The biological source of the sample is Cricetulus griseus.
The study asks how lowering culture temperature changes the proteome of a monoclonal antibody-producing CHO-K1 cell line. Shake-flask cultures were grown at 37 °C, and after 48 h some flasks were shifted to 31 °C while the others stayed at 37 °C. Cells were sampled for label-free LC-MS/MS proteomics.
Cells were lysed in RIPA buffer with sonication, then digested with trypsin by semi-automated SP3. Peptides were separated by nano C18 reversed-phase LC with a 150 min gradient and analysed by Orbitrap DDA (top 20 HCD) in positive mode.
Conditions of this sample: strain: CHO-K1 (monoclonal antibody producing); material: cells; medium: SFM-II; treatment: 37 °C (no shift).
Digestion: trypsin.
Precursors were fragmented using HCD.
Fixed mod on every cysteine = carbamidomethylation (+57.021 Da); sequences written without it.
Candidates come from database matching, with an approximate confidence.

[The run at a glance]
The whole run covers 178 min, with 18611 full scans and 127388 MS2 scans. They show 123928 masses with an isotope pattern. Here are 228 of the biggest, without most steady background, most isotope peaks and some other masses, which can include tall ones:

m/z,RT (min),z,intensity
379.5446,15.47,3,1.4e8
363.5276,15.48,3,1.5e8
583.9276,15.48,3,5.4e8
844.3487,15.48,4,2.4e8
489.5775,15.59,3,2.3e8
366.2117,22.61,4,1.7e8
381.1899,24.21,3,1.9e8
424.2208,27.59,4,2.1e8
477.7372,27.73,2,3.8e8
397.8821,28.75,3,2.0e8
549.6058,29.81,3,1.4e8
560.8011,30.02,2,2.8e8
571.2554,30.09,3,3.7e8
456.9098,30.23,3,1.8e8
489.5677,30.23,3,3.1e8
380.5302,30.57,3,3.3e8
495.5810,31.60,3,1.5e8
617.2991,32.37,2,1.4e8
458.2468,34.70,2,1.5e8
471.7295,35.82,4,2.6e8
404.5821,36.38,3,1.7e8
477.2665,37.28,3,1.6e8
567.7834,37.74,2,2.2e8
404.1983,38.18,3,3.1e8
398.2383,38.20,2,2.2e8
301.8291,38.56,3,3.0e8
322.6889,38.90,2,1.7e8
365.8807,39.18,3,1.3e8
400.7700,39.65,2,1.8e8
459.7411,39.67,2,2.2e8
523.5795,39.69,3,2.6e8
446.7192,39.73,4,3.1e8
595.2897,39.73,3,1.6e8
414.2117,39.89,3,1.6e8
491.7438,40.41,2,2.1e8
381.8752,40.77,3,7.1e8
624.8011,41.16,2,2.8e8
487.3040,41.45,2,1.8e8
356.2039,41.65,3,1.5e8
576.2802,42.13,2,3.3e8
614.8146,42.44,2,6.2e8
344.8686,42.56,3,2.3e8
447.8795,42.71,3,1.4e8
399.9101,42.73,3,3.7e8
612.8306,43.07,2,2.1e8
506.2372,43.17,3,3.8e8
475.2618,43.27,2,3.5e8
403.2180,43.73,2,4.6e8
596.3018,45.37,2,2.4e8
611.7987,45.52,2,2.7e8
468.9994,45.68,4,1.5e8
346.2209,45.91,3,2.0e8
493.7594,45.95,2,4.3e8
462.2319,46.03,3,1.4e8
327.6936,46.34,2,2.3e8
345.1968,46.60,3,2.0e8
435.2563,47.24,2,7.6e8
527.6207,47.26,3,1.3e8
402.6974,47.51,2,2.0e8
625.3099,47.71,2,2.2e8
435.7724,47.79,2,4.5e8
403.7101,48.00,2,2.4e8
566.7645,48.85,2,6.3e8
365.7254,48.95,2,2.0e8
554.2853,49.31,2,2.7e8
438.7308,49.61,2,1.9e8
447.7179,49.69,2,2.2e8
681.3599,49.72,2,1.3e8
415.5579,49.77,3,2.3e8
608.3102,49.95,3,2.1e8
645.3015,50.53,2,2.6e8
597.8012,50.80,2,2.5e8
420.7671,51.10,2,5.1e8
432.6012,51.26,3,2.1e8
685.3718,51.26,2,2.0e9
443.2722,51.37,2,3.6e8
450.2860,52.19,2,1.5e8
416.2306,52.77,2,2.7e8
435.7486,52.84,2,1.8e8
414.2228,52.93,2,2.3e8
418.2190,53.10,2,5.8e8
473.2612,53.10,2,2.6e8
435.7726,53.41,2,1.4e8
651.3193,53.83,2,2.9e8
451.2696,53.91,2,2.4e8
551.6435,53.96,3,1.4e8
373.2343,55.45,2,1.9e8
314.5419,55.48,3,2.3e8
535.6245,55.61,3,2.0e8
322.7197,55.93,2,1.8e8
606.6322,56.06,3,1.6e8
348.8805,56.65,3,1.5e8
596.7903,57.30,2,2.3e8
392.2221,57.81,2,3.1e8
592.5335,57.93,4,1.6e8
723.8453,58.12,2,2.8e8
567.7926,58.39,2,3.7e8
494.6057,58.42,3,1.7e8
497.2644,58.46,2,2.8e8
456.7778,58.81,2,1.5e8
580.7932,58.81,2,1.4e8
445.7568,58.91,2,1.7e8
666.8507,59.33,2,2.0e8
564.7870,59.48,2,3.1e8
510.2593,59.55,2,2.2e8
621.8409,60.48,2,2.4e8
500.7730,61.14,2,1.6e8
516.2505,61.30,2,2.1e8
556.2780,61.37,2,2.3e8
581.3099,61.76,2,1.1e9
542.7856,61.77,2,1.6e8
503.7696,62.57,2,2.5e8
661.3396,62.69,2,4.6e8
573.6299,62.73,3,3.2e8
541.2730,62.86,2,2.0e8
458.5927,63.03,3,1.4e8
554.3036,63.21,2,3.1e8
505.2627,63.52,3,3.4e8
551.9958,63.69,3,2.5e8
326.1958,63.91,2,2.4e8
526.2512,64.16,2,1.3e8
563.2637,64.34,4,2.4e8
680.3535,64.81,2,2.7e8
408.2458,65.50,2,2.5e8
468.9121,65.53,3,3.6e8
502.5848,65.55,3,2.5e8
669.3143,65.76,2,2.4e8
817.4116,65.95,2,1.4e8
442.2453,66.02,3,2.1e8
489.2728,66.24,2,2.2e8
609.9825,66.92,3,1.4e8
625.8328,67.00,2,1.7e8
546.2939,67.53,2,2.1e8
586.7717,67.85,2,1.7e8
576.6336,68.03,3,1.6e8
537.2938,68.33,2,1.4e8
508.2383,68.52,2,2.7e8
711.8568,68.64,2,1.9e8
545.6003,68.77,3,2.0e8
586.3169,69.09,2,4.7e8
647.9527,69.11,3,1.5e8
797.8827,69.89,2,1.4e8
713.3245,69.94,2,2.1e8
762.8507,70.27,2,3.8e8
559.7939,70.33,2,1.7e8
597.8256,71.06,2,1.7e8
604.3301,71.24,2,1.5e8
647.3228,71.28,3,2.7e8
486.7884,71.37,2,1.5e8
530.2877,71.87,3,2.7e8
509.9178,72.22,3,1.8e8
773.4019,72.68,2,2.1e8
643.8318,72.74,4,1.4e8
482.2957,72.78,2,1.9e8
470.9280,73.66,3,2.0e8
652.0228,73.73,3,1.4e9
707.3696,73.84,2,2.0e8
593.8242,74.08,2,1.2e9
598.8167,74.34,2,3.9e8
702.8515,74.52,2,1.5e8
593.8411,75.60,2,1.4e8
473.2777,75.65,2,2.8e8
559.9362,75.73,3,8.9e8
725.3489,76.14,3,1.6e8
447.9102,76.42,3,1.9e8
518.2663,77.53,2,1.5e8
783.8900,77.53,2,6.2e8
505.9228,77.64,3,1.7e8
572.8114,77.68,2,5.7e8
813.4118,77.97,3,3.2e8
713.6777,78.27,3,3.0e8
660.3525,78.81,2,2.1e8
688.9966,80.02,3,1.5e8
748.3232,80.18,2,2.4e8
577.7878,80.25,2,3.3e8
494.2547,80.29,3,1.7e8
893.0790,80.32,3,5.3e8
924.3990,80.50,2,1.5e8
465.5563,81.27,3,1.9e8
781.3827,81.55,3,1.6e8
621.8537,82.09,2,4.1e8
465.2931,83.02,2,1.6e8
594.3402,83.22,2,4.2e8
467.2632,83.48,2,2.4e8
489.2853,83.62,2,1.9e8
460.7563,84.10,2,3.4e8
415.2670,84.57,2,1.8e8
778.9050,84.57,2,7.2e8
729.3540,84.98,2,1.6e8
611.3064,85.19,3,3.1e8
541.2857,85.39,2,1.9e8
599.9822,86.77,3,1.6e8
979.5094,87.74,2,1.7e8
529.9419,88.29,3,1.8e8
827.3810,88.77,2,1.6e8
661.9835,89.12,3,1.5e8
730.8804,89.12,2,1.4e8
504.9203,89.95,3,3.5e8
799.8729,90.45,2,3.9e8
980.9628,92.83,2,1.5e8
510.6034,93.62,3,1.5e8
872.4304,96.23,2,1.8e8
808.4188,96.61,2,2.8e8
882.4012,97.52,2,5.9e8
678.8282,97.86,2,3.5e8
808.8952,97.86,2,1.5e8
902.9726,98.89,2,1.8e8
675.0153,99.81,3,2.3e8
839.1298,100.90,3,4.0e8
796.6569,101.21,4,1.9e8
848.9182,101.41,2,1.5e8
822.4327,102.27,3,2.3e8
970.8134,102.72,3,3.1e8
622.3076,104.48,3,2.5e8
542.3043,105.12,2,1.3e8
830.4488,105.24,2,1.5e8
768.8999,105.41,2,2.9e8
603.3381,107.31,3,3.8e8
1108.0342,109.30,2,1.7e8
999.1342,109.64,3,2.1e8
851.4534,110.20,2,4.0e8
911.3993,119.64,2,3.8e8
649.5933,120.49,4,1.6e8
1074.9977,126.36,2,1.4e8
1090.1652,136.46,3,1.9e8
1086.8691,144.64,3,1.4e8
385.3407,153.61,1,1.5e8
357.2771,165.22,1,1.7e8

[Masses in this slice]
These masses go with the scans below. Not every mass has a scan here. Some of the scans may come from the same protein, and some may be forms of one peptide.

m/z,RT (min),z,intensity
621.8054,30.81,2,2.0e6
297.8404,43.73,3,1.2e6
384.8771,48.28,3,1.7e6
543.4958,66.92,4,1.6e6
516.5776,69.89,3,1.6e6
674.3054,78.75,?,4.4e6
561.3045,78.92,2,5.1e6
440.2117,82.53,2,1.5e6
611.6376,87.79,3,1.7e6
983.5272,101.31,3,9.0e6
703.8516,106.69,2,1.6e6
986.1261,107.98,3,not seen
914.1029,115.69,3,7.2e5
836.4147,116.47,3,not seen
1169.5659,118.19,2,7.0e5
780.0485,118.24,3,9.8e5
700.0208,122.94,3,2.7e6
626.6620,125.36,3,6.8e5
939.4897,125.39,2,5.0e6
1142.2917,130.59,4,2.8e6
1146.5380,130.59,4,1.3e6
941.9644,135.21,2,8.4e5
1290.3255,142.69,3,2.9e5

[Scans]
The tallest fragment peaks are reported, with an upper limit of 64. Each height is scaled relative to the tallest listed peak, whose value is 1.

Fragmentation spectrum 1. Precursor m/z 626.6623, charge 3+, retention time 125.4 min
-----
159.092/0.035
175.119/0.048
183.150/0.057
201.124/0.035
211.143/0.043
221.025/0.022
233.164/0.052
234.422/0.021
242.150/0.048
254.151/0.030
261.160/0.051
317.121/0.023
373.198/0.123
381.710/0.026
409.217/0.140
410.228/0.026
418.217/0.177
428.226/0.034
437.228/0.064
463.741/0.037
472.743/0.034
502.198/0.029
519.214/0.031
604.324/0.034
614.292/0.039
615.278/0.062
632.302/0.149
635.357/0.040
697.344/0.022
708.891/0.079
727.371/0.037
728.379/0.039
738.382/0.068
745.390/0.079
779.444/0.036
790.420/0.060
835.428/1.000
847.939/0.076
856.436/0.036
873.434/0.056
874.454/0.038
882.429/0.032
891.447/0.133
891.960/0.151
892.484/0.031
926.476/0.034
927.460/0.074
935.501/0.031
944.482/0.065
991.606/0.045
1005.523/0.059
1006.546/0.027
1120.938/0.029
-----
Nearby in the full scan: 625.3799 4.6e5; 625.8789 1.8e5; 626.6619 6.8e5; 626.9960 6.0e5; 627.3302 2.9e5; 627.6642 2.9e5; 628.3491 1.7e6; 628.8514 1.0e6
Labelled peaks: 175.119 is y1 | 409.217 is y3 | 738.382 is y6 | 835.428 is y7 | 418.217 is y7^2 | 1005.523 is y9 | 519.214 is b5 | 632.302 is b6 | 745.390 is b7 | 873.434 is b8 | 944.482 is b9 | 502.198 is b5-NH3 | 614.292 is b6-H2O | 615.278 is b6-NH3 | 727.371 is b7-H2O | 856.436 is b8-NH3 | 926.476 is b9-H2O | 927.460 is b9-NH3 | 183.150 is internal-PL-CO | 211.143 is internal-PL | 242.150 is internal-LQ
Proposed peptide: QGFGELLQAVPLTDSFR
How sure: 0.99
Lower-ranked matches: none in contention
Source protein: DNA repair nuclease/redox regulator APEX1 (APE, Q9Z2J2)

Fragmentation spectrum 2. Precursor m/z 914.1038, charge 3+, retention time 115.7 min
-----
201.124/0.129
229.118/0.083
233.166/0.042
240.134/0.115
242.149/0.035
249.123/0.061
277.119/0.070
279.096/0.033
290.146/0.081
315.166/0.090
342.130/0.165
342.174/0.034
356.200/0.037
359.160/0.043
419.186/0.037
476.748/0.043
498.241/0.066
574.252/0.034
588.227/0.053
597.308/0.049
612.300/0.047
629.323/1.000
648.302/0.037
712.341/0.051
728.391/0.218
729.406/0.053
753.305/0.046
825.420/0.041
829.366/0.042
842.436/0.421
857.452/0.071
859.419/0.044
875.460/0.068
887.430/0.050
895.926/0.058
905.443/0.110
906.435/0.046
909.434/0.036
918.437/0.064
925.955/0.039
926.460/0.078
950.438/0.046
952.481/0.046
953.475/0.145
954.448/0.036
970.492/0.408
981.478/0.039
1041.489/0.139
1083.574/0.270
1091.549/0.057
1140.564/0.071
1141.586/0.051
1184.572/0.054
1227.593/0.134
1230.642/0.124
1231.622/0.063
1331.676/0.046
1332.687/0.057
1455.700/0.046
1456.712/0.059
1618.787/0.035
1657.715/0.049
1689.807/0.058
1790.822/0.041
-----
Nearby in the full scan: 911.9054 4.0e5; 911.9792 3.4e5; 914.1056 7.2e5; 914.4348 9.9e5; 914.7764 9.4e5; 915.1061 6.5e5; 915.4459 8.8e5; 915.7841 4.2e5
Labelled peaks: 290.146 is y2 | 498.241 is y4 | 597.308 is y5 | 712.341 is y6 | 825.420 is y7 | 926.460 is y8 | 1041.489 is y9 | 1140.564 is y10 | 1227.593 is y11 | 1455.700 is y13 | 1618.787 is y14 | 1689.807 is y15 | 1790.822 is y16 | 895.926 is y16^2 | 952.481 is y17^2 | 229.118 is b2 | 950.438 is b8 | 909.434 is y8-NH3 | 887.430 is y16-NH3^2 | 574.252 is b5-H2O | 201.124 is a2 | 1456.712 is y13+i
Proposed peptide: EVFESMNLTAYDLSVDTLDVHADR
How sure: 0.90
Lower-ranked matches: none in contention
Source protein: AMP deaminase (H671_1g2856, A0A061IID6)

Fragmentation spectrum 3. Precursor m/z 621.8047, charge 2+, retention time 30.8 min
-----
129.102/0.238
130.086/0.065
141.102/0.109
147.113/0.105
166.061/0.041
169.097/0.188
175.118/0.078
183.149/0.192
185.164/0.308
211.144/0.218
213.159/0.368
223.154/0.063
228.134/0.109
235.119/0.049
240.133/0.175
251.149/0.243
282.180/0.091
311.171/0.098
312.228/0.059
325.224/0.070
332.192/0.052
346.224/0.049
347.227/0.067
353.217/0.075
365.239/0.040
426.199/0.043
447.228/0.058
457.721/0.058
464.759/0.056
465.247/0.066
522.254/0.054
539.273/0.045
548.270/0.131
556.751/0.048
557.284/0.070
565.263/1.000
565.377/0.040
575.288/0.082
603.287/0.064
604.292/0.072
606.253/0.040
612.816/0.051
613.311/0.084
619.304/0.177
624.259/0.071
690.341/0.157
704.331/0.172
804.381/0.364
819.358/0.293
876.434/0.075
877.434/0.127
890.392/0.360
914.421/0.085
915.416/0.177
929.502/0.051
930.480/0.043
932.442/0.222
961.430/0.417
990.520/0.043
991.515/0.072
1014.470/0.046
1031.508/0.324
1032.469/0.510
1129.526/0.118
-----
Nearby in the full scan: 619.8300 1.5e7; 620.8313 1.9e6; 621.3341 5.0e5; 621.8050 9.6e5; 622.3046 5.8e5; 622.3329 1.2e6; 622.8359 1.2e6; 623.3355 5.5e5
Labelled peaks: 175.118 is y1 | 447.228 is y4 | 575.288 is y5 | 704.331 is y6 | 819.358 is y7 | 890.392 is y8 | 961.430 is y9 | 1032.469 is y10 | 1129.526 is y11 | 565.263 is y11^2 | 211.144 is b2 | 282.180 is b3 | 353.217 is b4 | 556.751 is y11-NH3^2 | 183.149 is a2 | 325.224 is a4 | 141.102 is internal-PA-CO | 169.097 is internal-PA | 240.133 is internal-PAA | 311.171 is internal-PAAA | 426.199 is internal-PAAAD
Proposed peptide: LPAAADEQTGNR
How sure: 0.99
Lower-ranked matches: none in contention
Source protein: Protein PAT1 homolog 1 (Patl1, A0A9J7GWY9)
Another precursor seems to contribute: VLVQNAAGSQEK/2 at m/z 622.33, with 147.113 is y1 | 213.159 is b2 | 312.228 is b3 | 619.304 is y6 | 690.341 is y7 | 804.381 is y8 | 932.442 is y9 | 1031.508 is y10

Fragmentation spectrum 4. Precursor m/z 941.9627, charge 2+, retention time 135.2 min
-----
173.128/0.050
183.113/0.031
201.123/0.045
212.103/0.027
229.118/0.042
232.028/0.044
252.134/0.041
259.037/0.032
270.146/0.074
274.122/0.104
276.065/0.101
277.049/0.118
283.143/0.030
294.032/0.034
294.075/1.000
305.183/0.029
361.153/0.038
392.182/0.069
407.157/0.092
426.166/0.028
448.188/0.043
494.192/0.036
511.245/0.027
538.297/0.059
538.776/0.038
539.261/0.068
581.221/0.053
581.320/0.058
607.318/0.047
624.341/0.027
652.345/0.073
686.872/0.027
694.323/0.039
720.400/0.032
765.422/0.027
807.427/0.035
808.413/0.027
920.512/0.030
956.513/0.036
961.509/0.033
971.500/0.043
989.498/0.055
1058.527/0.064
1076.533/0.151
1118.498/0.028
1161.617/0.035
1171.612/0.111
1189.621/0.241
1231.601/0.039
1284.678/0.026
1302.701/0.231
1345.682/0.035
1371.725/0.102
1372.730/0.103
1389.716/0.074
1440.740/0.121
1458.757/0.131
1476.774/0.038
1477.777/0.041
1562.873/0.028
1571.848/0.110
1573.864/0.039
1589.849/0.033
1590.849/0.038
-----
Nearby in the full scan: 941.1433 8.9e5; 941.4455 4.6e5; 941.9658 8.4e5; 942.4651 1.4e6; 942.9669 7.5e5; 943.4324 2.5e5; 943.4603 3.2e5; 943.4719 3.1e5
Labelled peaks: 294.075 is y2 | 407.157 is y3 | 494.192 is y4 | 581.221 is y5 | 1118.498 is y10 | 1231.601 is y11 | 229.118 is b2 | 392.182 is b3 | 652.345 is b5 | 765.422 is b6 | 989.498 is b8 | 1076.533 is b9 | 538.776 is b9^2 | 1189.621 is b10 | 1302.701 is b11 | 1389.716 is b12 | 1476.774 is b13 | 1589.849 is b14 | 276.065 is y2-H2O | 971.500 is b8-H2O | 1058.527 is b9-H2O | 1171.612 is b10-H2O | 1284.678 is b11-H2O | 1371.725 is b12-H2O | 1458.757 is b13-H2O | 1571.848 is b14-H2O | 201.123 is a2 | 624.341 is a5 | 961.509 is a8 | 274.122 is internal-LC | 361.153 is internal-SLC | 426.166 is internal-DYF | 448.188 is internal-SSLC | 1372.730 is b12-H2O+i | 1477.777 is b13+i | 1590.849 is b14+i
Proposed peptide: LDYFLLSHSLLSSLCD
How sure: 0.99
Lower-ranked matches: none in contention
Source protein: DNA repair nuclease/redox regulator APEX1 (APE, Q9Z2J2)

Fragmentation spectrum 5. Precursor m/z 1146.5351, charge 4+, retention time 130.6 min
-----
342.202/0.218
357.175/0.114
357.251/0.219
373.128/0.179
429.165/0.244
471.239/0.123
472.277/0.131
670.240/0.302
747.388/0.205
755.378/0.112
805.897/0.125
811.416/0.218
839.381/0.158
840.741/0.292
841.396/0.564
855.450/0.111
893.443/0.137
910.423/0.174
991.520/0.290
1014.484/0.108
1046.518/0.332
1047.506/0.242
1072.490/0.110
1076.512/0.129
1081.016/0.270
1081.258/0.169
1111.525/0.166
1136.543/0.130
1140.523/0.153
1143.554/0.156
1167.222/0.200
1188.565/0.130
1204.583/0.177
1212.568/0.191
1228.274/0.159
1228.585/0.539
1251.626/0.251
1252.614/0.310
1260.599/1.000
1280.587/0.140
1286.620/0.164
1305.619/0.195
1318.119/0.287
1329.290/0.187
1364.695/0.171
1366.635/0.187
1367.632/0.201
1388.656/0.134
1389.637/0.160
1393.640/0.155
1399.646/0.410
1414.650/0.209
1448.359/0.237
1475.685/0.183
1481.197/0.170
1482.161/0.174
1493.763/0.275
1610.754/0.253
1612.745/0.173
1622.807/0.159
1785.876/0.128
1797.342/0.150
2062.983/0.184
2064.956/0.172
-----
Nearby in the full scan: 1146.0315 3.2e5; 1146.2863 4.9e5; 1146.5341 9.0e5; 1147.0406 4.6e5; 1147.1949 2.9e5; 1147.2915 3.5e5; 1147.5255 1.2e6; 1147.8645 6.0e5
Labelled peaks: 357.251 is y3 | 472.277 is y4 | 1366.635 is y11 | 1610.754 is y13 | 805.897 is y13^2 | 841.396 is y14^2 | 1046.518 is y18^2 | 1260.599 is y22^2 | 840.741 is y22^3 | 1318.119 is y23^2 | 1399.646 is y24^2 | 1481.197 is y25^2 | 1111.525 is y28^3 | 1414.650 is y36^3 | 342.202 is b3 | 471.239 is b4 | 991.520 is b9 | 1251.626 is b11 | 1364.695 is b12 | 1493.763 is b13 | 747.388 is b13^2 | 1622.807 is b14 | 1785.876 is b15 | 893.443 is b15^2 | 1081.016 is b18^2 | 811.416 is y7-H2O | 1072.490 is b18-NH3^2 | 357.175 is internal-VEQ | 429.165 is internal-PSDE | 1367.632 is y11+i
Proposed peptide: IEVEQALAHPYLEQ[Deamidated]YYDPSDEPIAEAPFKFDM[Oxidation]ELDDLPK
How sure: 0.65
Lower-ranked matches: IEVEQALAHPYLEQYYDPSDEPIAEAPFKFDM[Oxidation]ELDDLPK selected as M+1, 0.10; IEVEQ[Deamidated]ALAHPYLEQYYDPSDEPIAEAPFKFDM[Oxidation]ELDDLPK, 0.10
Source protein: Mitogen-activated protein kinase (Mapk1, A0A8C2QMB3)

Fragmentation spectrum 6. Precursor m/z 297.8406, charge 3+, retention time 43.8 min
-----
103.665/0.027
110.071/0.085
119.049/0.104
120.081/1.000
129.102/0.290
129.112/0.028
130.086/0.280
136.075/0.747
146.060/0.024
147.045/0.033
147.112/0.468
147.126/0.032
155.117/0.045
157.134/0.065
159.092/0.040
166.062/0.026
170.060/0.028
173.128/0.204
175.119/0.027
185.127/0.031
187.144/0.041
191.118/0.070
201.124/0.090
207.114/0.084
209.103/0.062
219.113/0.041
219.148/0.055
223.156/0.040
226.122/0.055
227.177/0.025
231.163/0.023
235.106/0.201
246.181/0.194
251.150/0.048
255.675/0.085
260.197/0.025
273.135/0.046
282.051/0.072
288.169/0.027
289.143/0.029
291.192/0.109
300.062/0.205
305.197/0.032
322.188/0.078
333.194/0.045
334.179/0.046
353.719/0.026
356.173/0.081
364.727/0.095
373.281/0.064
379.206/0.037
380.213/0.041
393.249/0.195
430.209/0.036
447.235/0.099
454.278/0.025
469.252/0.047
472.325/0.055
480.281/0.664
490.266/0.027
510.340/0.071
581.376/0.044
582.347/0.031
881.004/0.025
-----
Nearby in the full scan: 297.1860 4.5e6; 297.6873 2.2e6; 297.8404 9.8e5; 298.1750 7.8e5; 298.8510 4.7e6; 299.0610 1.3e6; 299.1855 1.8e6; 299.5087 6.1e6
Labelled peaks: 147.112 is y1 | 260.197 is y2 | 373.281 is y3 | 187.144 is y3^2 | 510.340 is y4 | 255.675 is y4^2 | 581.376 is y5 | 291.192 is y5^2 | 364.727 is y6^2 | 129.102 is y1-H2O | 130.086 is y1-NH3 | 191.118 is internal-FA-CO | 209.103 is internal-AH | 219.113 is internal-FA | 223.156 is internal-HI-CO | 227.177 is internal-II | 251.150 is internal-HI | 322.188 is internal-AHI | 356.173 is internal-FAH | 110.071 is imm(H) | 120.081 is imm(F) | 136.075 is imm(Y)
Proposed peptide: YFAHIIK
How sure: 0.99
Lower-ranked matches: none in contention
Source protein: AMP deaminase (H671_1g2856, A0A061IID6)

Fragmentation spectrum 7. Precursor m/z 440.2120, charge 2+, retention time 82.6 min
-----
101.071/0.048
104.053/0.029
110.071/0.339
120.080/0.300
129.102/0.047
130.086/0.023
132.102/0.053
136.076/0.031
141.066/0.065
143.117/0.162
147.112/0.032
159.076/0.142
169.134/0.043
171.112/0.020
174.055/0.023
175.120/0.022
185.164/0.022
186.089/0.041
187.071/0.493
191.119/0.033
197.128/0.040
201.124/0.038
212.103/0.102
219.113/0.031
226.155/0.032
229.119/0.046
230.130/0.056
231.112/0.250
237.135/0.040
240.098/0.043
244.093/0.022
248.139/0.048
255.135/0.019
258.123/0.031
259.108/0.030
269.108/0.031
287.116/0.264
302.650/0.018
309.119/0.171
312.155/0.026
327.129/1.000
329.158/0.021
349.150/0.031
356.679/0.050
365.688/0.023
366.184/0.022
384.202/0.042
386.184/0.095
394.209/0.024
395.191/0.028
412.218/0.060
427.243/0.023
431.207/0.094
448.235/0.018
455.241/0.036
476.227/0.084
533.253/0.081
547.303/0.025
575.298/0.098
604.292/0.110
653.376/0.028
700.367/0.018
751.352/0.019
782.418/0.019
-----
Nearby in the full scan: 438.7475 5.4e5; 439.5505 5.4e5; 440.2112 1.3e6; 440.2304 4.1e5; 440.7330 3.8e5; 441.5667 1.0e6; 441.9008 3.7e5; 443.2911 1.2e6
Labelled peaks: 287.116 is y2 | 386.184 is y3 | 533.253 is y4 | 604.292 is y5 | 302.650 is y5^2 | 751.352 is y6 | 365.688 is b6^2 | 269.108 is y2-H2O | 258.123 is b2-H2O | 259.108 is b2-NH3 | 329.158 is b3-H2O | 476.227 is b4-H2O | 575.298 is b5-H2O | 356.679 is b6-H2O^2 | 101.071 is a1 | 248.139 is a2 | 431.207 is prec-H2O^2 | 384.202 is internal-FVH | 455.241 is internal-AFVH | 104.053 is imm(M) | 110.071 is imm(H) | 120.080 is imm(F)
Proposed peptide: QFAFVHM
How sure: 0.99
Lower-ranked matches: none in contention
Source protein: RNA-binding protein 14 (LOC100757535, A0A061I8L8)

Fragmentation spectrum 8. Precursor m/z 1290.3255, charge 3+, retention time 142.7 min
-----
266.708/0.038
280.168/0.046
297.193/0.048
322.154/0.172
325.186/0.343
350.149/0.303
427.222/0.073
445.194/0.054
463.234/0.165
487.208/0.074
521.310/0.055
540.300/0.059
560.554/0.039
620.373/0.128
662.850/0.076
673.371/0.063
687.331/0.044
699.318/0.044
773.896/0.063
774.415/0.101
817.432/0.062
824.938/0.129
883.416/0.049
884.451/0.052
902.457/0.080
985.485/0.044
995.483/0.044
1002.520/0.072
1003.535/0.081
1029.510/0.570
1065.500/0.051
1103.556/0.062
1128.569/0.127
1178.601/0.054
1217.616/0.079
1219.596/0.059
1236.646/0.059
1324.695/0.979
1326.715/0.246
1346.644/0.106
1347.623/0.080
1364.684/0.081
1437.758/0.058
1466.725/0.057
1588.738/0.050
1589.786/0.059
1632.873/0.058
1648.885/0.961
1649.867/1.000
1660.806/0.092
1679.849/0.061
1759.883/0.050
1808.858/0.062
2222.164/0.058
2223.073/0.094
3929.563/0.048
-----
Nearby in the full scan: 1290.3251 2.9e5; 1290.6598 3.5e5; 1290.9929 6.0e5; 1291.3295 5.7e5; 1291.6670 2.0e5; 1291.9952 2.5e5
Labelled peaks: 817.432 is y7 | 1029.510 is y9 | 1128.569 is y10 | 1324.695 is y12 | 662.850 is y12^2 | 1437.758 is y13 | 1648.885 is y15 | 824.938 is y15^2 | 350.149 is b2 | 463.234 is b3 | 673.371 is b5 | 774.415 is b6 | 1002.520 is b8 | 1236.646 is b10 | 1364.684 is b11 | 1679.849 is b14 | 1808.858 is b15 | 1589.786 is y29-H2O^2 | 322.154 is a2 | 325.186 is internal-PNI | 445.194 is internal-TVDE | 521.310 is internal-PNIPV | 540.300 is internal-PLTDL | 620.373 is internal-PNIPVV
Proposed peptide: WYIPLTDLSFQTVDELEAVPNIPVVPDEELDALK
How sure: 0.90
Lower-ranked matches: none in contention
Source protein: BCR activator of RhoGEF and GTPase (Bcr, A0A8C2N0E3)

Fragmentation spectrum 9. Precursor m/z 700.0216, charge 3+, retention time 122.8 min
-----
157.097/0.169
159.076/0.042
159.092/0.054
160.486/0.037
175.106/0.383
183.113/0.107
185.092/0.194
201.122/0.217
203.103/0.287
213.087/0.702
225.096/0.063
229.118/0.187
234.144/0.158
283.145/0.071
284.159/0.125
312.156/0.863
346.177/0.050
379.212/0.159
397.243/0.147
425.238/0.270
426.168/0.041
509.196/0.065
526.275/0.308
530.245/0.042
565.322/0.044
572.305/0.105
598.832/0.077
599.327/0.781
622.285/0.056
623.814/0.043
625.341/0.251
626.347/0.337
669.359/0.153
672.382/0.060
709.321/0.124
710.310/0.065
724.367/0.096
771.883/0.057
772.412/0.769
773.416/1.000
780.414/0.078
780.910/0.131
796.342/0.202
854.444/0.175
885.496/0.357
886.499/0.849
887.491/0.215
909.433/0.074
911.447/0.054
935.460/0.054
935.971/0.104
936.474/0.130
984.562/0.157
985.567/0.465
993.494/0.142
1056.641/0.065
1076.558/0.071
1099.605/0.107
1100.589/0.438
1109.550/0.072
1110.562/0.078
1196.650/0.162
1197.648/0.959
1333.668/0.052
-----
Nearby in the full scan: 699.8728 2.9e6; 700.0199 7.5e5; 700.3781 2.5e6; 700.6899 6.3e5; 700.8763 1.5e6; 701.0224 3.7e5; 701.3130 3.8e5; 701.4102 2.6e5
Relative to scan 4, this peptide measures about 215.13 Da heavier. The peaks in common include scan 4's b2 and b9. Shifted by that mass: that scan's y2 to 509.196 (y4 here), y3 to 622.285 (y5 here), y4 to 709.321 (y6 here), y5 to 796.342 (y7 here).
Labelled peaks: 234.144 is y2 | 509.196 is y4 | 622.285 is y5 | 709.321 is y6 | 796.342 is y7 | 909.433 is y8 | 1109.550 is y10 | 623.814 is y11^2 | 780.414 is y14^2 | 935.460 is y16^2 | 229.118 is b2 | 1076.558 is b9 | 771.883 is y14-NH3^2 | 201.122 is a2 | 780.910 is y14^2+i | 1110.562 is y10+i
Proposed peptide: LDYFLLSHSLLSSLCDSK
How sure: 0.90
Lower-ranked matches: none in contention
Source protein: DNA repair nuclease/redox regulator APEX1 (APE, Q9Z2J2)
Another precursor seems to contribute: TTPDVIFVFGFR/2 at m/z 699.87, with 203.103 is b2 | 526.275 is y4 | 625.341 is y5 | 772.412 is y6 | 885.496 is y7 | 984.562 is y8 | 1196.650 is y10

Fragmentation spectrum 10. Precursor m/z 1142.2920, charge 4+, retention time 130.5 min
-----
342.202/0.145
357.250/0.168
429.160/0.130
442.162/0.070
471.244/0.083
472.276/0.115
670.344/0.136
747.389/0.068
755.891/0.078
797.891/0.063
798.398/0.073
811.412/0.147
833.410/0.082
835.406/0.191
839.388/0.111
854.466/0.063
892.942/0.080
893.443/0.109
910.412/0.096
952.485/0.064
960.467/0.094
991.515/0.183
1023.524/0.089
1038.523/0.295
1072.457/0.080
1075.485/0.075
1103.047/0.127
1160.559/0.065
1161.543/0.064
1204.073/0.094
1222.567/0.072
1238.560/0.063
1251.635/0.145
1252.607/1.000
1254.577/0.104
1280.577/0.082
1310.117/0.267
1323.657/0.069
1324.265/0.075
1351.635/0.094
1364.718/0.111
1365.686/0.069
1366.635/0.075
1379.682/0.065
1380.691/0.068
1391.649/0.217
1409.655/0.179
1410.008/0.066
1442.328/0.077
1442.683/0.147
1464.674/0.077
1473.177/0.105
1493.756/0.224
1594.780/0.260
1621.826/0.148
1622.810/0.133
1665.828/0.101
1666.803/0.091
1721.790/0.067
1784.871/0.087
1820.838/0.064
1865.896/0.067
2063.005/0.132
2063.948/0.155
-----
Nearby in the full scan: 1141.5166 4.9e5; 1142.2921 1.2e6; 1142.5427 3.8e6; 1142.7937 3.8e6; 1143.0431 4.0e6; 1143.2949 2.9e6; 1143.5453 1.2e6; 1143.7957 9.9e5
Labelled peaks: 357.250 is y3 | 472.276 is y4 | 960.467 is y8 | 1075.485 is y9 | 1222.567 is y10 | 1594.780 is y13 | 797.891 is y13^2 | 1665.828 is y14 | 833.410 is y14^2 | 1865.896 is y16 | 1038.523 is y18^2 | 1103.047 is y19^2 | 1160.559 is y20^2 | 1204.073 is y21^2 | 1252.607 is y22^2 | 835.406 is y22^3 | 1310.117 is y23^2 | 1391.649 is y24^2 | 1473.177 is y25^2 | 342.202 is b3 | 471.244 is b4 | 670.344 is b6 | 854.466 is b8 | 991.515 is b9 | 1251.635 is b11 | 1364.718 is b12 | 1493.756 is b13 | 747.389 is b13^2 | 1621.826 is b14 | 811.412 is b14^2 | 1784.871 is b15 | 892.942 is b15^2 | 2063.005 is b17 | 1464.674 is y25-NH3^2 | 1442.683 is b25-NH3^2 | 429.160 is internal-PSDE | 442.162 is internal-YYD | 798.398 is y13^2+i | 893.443 is b15^2+i
Proposed peptide: IEVEQALAHPYLEQYYDPSDEPIAEAPFKFDMELDDLPK
How sure: 0.99
Lower-ranked matches: none in contention
Source protein: Mitogen-activated protein kinase (Mapk1, A0A8C2QMB3)

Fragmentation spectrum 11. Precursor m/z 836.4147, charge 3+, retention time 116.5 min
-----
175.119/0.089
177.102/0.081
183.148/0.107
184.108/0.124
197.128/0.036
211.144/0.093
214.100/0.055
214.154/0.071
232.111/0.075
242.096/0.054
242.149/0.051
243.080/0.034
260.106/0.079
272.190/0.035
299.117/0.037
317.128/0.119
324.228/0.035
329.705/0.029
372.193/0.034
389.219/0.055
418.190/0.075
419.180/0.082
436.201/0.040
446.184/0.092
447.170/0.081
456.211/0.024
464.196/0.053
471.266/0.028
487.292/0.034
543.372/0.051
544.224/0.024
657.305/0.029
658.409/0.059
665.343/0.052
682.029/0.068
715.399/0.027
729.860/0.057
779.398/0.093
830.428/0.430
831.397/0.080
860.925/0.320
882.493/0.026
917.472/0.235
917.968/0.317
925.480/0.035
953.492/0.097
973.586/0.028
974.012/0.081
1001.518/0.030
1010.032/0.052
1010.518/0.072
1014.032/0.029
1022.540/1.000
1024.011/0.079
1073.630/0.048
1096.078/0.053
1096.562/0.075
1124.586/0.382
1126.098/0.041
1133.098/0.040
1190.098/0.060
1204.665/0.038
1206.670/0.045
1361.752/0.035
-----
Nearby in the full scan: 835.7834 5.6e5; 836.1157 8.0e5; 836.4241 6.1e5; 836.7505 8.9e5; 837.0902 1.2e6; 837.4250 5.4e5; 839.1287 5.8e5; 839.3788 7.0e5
Labelled peaks: 175.119 is y1 | 543.372 is y4 | 272.190 is y4^2 | 329.705 is y5^2 | 665.343 is y11^2 | 729.860 is y12^2 | 779.398 is y13^2 | 860.925 is y14^2 | 917.472 is y15^2 | 974.012 is y16^2 | 1022.540 is y17^2 | 1096.078 is y18^2 | 1124.586 is y19^2 | 1190.098 is y20^2 | 260.106 is b2 | 317.128 is b3 | 464.196 is b4 | 1014.032 is y17-NH3^2 | 242.096 is b2-H2O | 243.080 is b2-NH3 | 299.117 is b3-H2O | 446.184 is b4-H2O | 447.170 is b4-NH3 | 544.224 is b5-NH3 | 657.305 is b6-NH3 | 232.111 is a2 | 436.201 is a4 | 830.428 is prec-H2O^3 | 183.148 is internal-PL-CO | 211.144 is internal-PL | 324.228 is internal-PLI | 487.292 is internal-PLIY | 715.399 is internal-PLIYVE | 917.968 is y15^2+i
Proposed peptide: QMGFPLIYVEAEQVEDDRVLR
How sure: 0.90
Lower-ranked matches: none in contention
Source protein: Importin subunit beta-1 (I79_005692, G3H5V0)

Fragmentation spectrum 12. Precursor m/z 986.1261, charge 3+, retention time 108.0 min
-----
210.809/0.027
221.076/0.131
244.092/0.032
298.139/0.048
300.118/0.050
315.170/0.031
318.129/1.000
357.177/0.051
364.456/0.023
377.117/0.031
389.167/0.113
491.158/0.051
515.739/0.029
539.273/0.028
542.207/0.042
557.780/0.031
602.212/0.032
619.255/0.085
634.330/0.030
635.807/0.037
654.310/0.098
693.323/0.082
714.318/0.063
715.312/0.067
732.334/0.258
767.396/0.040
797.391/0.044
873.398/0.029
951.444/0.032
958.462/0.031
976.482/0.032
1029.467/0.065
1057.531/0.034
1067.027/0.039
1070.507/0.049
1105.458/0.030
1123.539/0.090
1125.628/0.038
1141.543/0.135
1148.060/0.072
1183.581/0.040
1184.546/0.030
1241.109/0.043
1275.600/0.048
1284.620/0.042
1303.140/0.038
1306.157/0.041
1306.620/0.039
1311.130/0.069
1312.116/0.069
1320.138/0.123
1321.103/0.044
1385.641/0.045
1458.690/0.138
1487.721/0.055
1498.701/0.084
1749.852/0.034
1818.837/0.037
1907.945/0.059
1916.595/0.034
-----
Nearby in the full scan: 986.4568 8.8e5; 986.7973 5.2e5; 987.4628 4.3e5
Labelled peaks: 221.076 is y2 | 318.129 is y3 | 389.167 is y4 | 1458.690 is y13 | 377.117 is b3 | 491.158 is b4 | 619.255 is b5 | 732.334 is b6 | 1029.467 is b9 | 635.807 is b11^2 | 1385.641 is b12 | 693.323 is b12^2 | 1498.701 is b13 | 1148.060 is b20^2 | 1241.109 is b21^2 | 1284.620 is b22^2 | 1320.138 is b23^2 | 300.118 is y3-H2O | 714.318 is b6-H2O | 715.312 is b6-NH3 | 1057.531 is b19-H2O^2 | 1275.600 is b22-H2O^2 | 1311.130 is b23-H2O^2 | 244.092 is internal-EN | 298.139 is internal-PAE | 357.177 is internal-LQD | 634.330 is internal-PGLTHQ | 654.310 is internal-PAELQD
Proposed peptide: CSENKLPAELQDLPGLTHQYWSAPSD
How sure: 0.99
Lower-ranked matches: none in contention
Source protein: DNA repair nuclease/redox regulator APEX1 (APE, Q9Z2J2)

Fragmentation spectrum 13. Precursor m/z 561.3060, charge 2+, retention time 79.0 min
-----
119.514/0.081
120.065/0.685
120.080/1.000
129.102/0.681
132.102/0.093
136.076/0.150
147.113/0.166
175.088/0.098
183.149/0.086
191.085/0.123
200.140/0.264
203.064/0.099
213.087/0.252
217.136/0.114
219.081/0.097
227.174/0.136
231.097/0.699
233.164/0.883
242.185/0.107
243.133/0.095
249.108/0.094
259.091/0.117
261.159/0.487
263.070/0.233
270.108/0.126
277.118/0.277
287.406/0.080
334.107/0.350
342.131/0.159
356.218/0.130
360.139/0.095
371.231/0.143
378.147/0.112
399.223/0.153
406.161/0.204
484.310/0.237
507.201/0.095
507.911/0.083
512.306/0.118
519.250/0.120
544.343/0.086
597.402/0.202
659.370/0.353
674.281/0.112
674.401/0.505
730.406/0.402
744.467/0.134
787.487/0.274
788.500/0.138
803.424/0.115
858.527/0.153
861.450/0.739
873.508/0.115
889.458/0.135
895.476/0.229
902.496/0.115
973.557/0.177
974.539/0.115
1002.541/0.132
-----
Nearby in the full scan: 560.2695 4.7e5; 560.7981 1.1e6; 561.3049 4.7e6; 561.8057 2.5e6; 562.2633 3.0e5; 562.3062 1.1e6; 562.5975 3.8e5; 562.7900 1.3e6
Labelled peaks: 120.065 is y1 | 249.108 is y2 | 378.147 is y3 | 242.185 is b2 | 371.231 is b3 | 484.310 is b4 | 597.402 is b5 | 744.467 is b6 | 873.508 is b7 | 1002.541 is b8 | 231.097 is y2-H2O | 360.139 is y3-H2O | 507.201 is y4-H2O | 356.218 is internal-ELI | 406.161 is internal-FEE | 120.080 is imm(F)
Proposed peptide: LKELIFEET
How sure: 0.99
Lower-ranked matches: none in contention
Source protein: Mitogen-activated protein kinase (Mapk1, A0A8C2QMB3)

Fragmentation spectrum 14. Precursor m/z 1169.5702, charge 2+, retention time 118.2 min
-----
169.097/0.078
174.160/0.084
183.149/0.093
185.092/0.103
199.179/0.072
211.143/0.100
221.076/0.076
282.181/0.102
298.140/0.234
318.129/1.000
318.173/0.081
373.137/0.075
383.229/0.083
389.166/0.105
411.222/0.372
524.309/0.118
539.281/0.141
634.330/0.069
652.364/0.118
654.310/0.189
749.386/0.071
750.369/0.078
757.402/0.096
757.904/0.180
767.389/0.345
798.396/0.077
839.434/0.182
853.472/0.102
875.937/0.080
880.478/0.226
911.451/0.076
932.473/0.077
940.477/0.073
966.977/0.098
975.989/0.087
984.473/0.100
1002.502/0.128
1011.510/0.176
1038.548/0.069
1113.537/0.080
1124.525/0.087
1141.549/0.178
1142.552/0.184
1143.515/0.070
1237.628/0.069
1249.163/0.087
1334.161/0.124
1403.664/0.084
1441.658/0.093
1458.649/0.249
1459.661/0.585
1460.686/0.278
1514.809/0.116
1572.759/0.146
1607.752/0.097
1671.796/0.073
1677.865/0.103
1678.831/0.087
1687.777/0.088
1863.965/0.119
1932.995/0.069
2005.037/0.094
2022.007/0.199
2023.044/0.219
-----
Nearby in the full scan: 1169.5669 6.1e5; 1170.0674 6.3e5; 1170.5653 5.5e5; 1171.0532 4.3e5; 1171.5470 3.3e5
Relative to scan 12, the neutral mass is about 618.23 Da lighter. Shared peaks include that scan's y2, y3 and y4. Moved by the same mass: that scan's b13 to 880.478 (b8 here).
Labelled peaks: 221.076 is y2 | 318.129 is y3 | 389.166 is y4 | 1458.649 is y13 | 211.143 is b2 | 282.181 is b3 | 411.222 is b4 | 524.309 is b5 | 652.364 is b6 | 767.389 is b7 | 880.478 is b8 | 757.402 is b14^2 | 749.386 is b7-H2O | 750.369 is b7-NH3 | 966.977 is b17-NH3^2 | 1002.502 is b18-NH3^2 | 183.149 is a2 | 383.229 is a4 | 298.140 is internal-PAE | 539.281 is internal-PAELQ | 634.330 is internal-PGLTHQ | 654.310 is internal-PAELQD
Proposed peptide: LPAELQDLPGLTHQYWSAPSD
How sure: 0.99
Lower-ranked matches: none in contention
Source protein: DNA repair nuclease/redox regulator APEX1 (APE, Q9Z2J2)

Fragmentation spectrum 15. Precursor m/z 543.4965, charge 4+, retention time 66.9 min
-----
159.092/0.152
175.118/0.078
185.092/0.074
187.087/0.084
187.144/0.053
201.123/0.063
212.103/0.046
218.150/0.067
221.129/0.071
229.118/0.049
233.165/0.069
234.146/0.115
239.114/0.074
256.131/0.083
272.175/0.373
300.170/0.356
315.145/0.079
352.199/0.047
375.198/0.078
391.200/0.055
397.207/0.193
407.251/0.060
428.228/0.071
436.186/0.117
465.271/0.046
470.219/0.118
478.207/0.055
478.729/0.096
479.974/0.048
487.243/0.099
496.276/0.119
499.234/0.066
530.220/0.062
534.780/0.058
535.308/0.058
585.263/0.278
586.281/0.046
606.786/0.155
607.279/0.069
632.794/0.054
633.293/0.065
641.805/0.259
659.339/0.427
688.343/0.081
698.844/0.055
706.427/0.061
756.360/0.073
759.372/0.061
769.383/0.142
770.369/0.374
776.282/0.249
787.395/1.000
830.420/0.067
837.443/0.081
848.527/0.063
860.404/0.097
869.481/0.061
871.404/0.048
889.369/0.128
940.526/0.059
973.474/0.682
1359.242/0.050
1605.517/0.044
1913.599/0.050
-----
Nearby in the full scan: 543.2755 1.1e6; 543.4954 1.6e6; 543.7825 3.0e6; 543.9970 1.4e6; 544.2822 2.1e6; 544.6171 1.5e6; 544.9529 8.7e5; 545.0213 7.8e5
Labelled peaks: 175.118 is y1 | 375.198 is y3 | 860.404 is y7 | 499.234 is y8^2 | 585.263 is y10^2 | 641.805 is y11^2 | 530.220 is b4 | 776.282 is b6 | 889.369 is b7 | 632.794 is y11-H2O^2 | 633.293 is y11-NH3^2 | 436.186 is b7-H2O^2
Proposed peptide: ERDEMDLLGDHEENLAER
How sure: 0.90
Lower-ranked matches: none in contention
Source protein: Protein PAT1 homolog 1 (Patl1, A0A9J7GWY9)
Another precursor seems to contribute: IWQYVYSK/2 at m/z 543.78, with 234.146 is y2 | 300.170 is b2 | 397.207 is y3 | 428.228 is b3 | 496.276 is y4 | 659.339 is y5 | 787.395 is y6 | 973.474 is y7

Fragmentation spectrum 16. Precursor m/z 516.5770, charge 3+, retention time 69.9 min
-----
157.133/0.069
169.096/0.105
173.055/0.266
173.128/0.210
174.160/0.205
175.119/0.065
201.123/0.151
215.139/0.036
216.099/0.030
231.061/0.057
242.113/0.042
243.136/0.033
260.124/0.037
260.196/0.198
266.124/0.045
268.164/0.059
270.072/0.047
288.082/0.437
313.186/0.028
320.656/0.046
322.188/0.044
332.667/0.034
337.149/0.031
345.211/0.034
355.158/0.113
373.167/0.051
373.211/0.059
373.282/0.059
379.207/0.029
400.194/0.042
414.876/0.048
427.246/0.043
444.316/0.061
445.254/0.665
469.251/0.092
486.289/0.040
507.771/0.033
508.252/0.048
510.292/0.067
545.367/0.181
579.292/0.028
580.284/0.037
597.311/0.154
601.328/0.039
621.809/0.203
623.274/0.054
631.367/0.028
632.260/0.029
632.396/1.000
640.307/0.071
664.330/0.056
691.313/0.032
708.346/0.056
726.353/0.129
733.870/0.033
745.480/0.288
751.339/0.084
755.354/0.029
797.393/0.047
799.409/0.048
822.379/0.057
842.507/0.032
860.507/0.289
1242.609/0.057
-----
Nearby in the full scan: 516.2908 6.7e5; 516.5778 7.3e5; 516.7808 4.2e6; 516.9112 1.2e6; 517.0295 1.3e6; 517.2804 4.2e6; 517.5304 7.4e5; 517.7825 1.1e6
Labelled peaks: 175.119 is y1 | 322.188 is y2 | 469.251 is y3 | 597.311 is y4 | 726.353 is y5 | 797.393 is y6 | 266.124 is b3 | 379.207 is b4 | 508.252 is b5 | 623.274 is b6 | 751.339 is b7 | 822.379 is b8 | 580.284 is y4-NH3 | 708.346 is y5-H2O
Proposed peptide: AGHIEDQAEQFFR
How sure: 0.90
Lower-ranked matches: none in contention
Source protein: GPI-anchor transamidase (Pigk, A0A8C2LJB6)

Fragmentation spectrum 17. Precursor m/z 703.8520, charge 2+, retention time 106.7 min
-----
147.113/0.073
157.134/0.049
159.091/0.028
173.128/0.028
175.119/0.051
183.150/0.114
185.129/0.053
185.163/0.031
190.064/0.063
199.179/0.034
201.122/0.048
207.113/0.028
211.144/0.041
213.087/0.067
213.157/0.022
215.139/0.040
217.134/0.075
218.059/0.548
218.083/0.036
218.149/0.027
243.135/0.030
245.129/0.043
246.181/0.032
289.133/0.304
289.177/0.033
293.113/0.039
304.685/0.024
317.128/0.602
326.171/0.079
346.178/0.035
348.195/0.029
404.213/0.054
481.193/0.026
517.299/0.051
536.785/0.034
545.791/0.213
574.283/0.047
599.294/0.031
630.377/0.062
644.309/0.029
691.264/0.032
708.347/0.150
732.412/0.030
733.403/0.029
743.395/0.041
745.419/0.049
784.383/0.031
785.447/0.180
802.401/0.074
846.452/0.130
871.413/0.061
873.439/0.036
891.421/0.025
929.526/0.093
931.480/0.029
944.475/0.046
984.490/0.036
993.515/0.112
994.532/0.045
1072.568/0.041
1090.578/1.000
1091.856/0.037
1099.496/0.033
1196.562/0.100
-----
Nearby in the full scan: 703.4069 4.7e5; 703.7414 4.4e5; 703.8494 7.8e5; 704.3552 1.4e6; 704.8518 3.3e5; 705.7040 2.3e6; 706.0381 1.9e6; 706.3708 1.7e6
Labelled peaks: 147.113 is y1 | 218.149 is y2 | 404.213 is y4 | 517.299 is y5 | 630.377 is y6 | 745.419 is y7 | 846.452 is y8 | 993.515 is y9 | 1090.578 is y10 | 545.791 is y10^2 | 218.059 is b2 | 317.128 is b3 | 201.122 is y2-NH3 | 1072.568 is y10-H2O | 536.785 is y10-H2O^2 | 190.064 is a2 | 289.133 is a3 | 217.134 is internal-PF-CO | 245.129 is internal-PF | 346.178 is internal-PFT | 574.283 is internal-PFTDL
Proposed peptide: CGVPFTDLLDAAK
How sure: 0.99
Lower-ranked matches: none in contention
Source protein: AMP deaminase (H671_1g2856, A0A061IID6)

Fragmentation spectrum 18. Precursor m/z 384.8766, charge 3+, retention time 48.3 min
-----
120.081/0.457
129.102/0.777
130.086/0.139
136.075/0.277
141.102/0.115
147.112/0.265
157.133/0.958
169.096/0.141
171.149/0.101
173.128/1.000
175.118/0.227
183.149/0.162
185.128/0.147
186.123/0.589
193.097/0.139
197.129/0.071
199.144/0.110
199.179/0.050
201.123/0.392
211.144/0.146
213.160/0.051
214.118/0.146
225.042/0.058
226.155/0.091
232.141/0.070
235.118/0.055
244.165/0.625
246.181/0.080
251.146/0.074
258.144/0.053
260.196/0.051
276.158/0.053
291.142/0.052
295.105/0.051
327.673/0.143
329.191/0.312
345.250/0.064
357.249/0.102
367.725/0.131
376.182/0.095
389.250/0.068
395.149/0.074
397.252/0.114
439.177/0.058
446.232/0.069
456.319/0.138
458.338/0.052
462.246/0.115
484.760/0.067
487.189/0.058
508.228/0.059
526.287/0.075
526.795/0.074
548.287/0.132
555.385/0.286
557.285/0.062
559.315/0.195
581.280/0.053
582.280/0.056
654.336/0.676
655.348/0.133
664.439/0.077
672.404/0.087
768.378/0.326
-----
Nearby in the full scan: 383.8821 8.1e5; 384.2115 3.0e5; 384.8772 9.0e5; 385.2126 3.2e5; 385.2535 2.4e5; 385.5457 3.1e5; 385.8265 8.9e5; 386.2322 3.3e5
Labelled peaks: 147.112 is y1 | 260.196 is y2 | 397.252 is y3 | 557.285 is y4 | 654.336 is y5 | 327.673 is y5^2 | 768.378 is y6 | 185.128 is b2 | 129.102 is y1-H2O | 130.086 is y1-NH3 | 376.182 is y6-NH3^2 | 157.133 is a2 | 244.165 is a3 | 395.149 is internal-PCH | 508.228 is internal-PCHL
Proposed peptide: AISLNPCHLK
How sure: 0.99
Lower-ranked matches: none in contention
Source protein: WD and tetratricopeptide repeats protein 1 (Wdtc1, G3HYP0)

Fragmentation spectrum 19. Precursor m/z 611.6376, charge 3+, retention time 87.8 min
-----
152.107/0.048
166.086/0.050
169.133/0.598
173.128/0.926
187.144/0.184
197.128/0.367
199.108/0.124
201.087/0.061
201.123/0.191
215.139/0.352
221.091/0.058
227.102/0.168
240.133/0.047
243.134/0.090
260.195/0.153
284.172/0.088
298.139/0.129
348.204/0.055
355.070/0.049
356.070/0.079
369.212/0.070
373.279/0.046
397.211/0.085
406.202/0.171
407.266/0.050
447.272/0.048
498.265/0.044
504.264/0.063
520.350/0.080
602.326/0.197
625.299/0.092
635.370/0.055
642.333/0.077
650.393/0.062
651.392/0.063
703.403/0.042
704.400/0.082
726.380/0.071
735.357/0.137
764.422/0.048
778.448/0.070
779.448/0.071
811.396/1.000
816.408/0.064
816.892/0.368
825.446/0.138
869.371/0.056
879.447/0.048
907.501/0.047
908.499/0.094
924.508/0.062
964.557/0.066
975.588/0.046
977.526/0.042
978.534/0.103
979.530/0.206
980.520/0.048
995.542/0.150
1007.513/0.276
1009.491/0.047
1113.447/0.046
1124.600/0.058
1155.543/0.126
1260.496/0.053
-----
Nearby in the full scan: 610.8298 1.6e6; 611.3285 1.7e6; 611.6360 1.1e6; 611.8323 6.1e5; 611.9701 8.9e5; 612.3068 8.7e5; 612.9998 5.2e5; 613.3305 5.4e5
Labelled peaks: no ion series assigned
Proposed peptide: no peptide assigned

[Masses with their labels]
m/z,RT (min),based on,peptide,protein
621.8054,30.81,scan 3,LPAAADEQTGNR,Patl1
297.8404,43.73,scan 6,YFAHIIK,AMP deaminase (A0A061IID6)
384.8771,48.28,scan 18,AISLNPCHLK,Wdtc1
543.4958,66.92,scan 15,ERDEMDLLGDHEENLAER,Patl1
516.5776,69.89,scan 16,AGHIEDQAEQFFR,Pigk
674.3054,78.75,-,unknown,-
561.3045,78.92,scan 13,LKELIFEET,Mapk1
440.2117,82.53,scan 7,QFAFVHM,RNA-binding protein 14 (A0A061I8L8)
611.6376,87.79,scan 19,unknown,-
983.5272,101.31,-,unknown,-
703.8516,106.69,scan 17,CGVPFTDLLDAAK,AMP deaminase (A0A061IID6)
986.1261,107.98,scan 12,CSENKLPAELQDLPGLTHQYWSAPSD,APE
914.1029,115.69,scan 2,EVFESMNLTAYDLSVDTLDVHADR,AMP deaminase (A0A061IID6)
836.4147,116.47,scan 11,QMGFPLIYVEAEQVEDDRVLR,Importin subunit beta-1 (G3H5V0)
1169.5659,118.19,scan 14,LPAELQDLPGLTHQYWSAPSD,APE
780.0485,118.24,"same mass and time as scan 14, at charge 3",LPAELQDLPGLTHQYWSAPSD,APE
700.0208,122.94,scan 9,LDYFLLSHSLLSSLCDSK,APE
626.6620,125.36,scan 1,QGFGELLQAVPLTDSFR,APE
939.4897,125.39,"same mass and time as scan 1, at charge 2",QGFGELLQAVPLTDSFR,APE
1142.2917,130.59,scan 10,IEVEQALAHPYLEQYYDPSDEPIAEAPFKFDMELDDLPK,Mapk1
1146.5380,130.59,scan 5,IEVEQALAHPYLEQ[Deamidated]YYDPSDEPIAEAPFKFDM[Oxidation]ELDDLPK (modification uncertain),Mapk1
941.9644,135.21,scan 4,LDYFLLSHSLLSSLCD,APE
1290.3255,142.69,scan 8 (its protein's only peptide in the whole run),WYIPLTDLSFQTVDELEAVPNIPVVPDEELDALK,Bcr (rests on one peptide)

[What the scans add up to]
- Scans 1, 4, 9, 12 and 14: 5 peptides of DNA repair nuclease/redox regulator APEX1 (APE, Q9Z2J2). These scans cover residues 98-123, 237-253 and 281-298 of its 317 residues.
- Scans 2, 6 and 17: 3 peptides of AMP deaminase (H671_1g2856, A0A061IID6). These scans cover residues 176-188, 404-427 and 463-469 of its 835 residues.
- Scans 3 and 15: 2 peptides of Protein PAT1 homolog 1 (Patl1, A0A9J7GWY9). These scans cover residues 60-89 of its 771 residues.
- Scans 5, 10 and 13: 2 peptides of Mitogen-activated protein kinase (Mapk1, A0A8C2QMB3). These scans cover residues 300-338 and 341-349 of its 358 residues.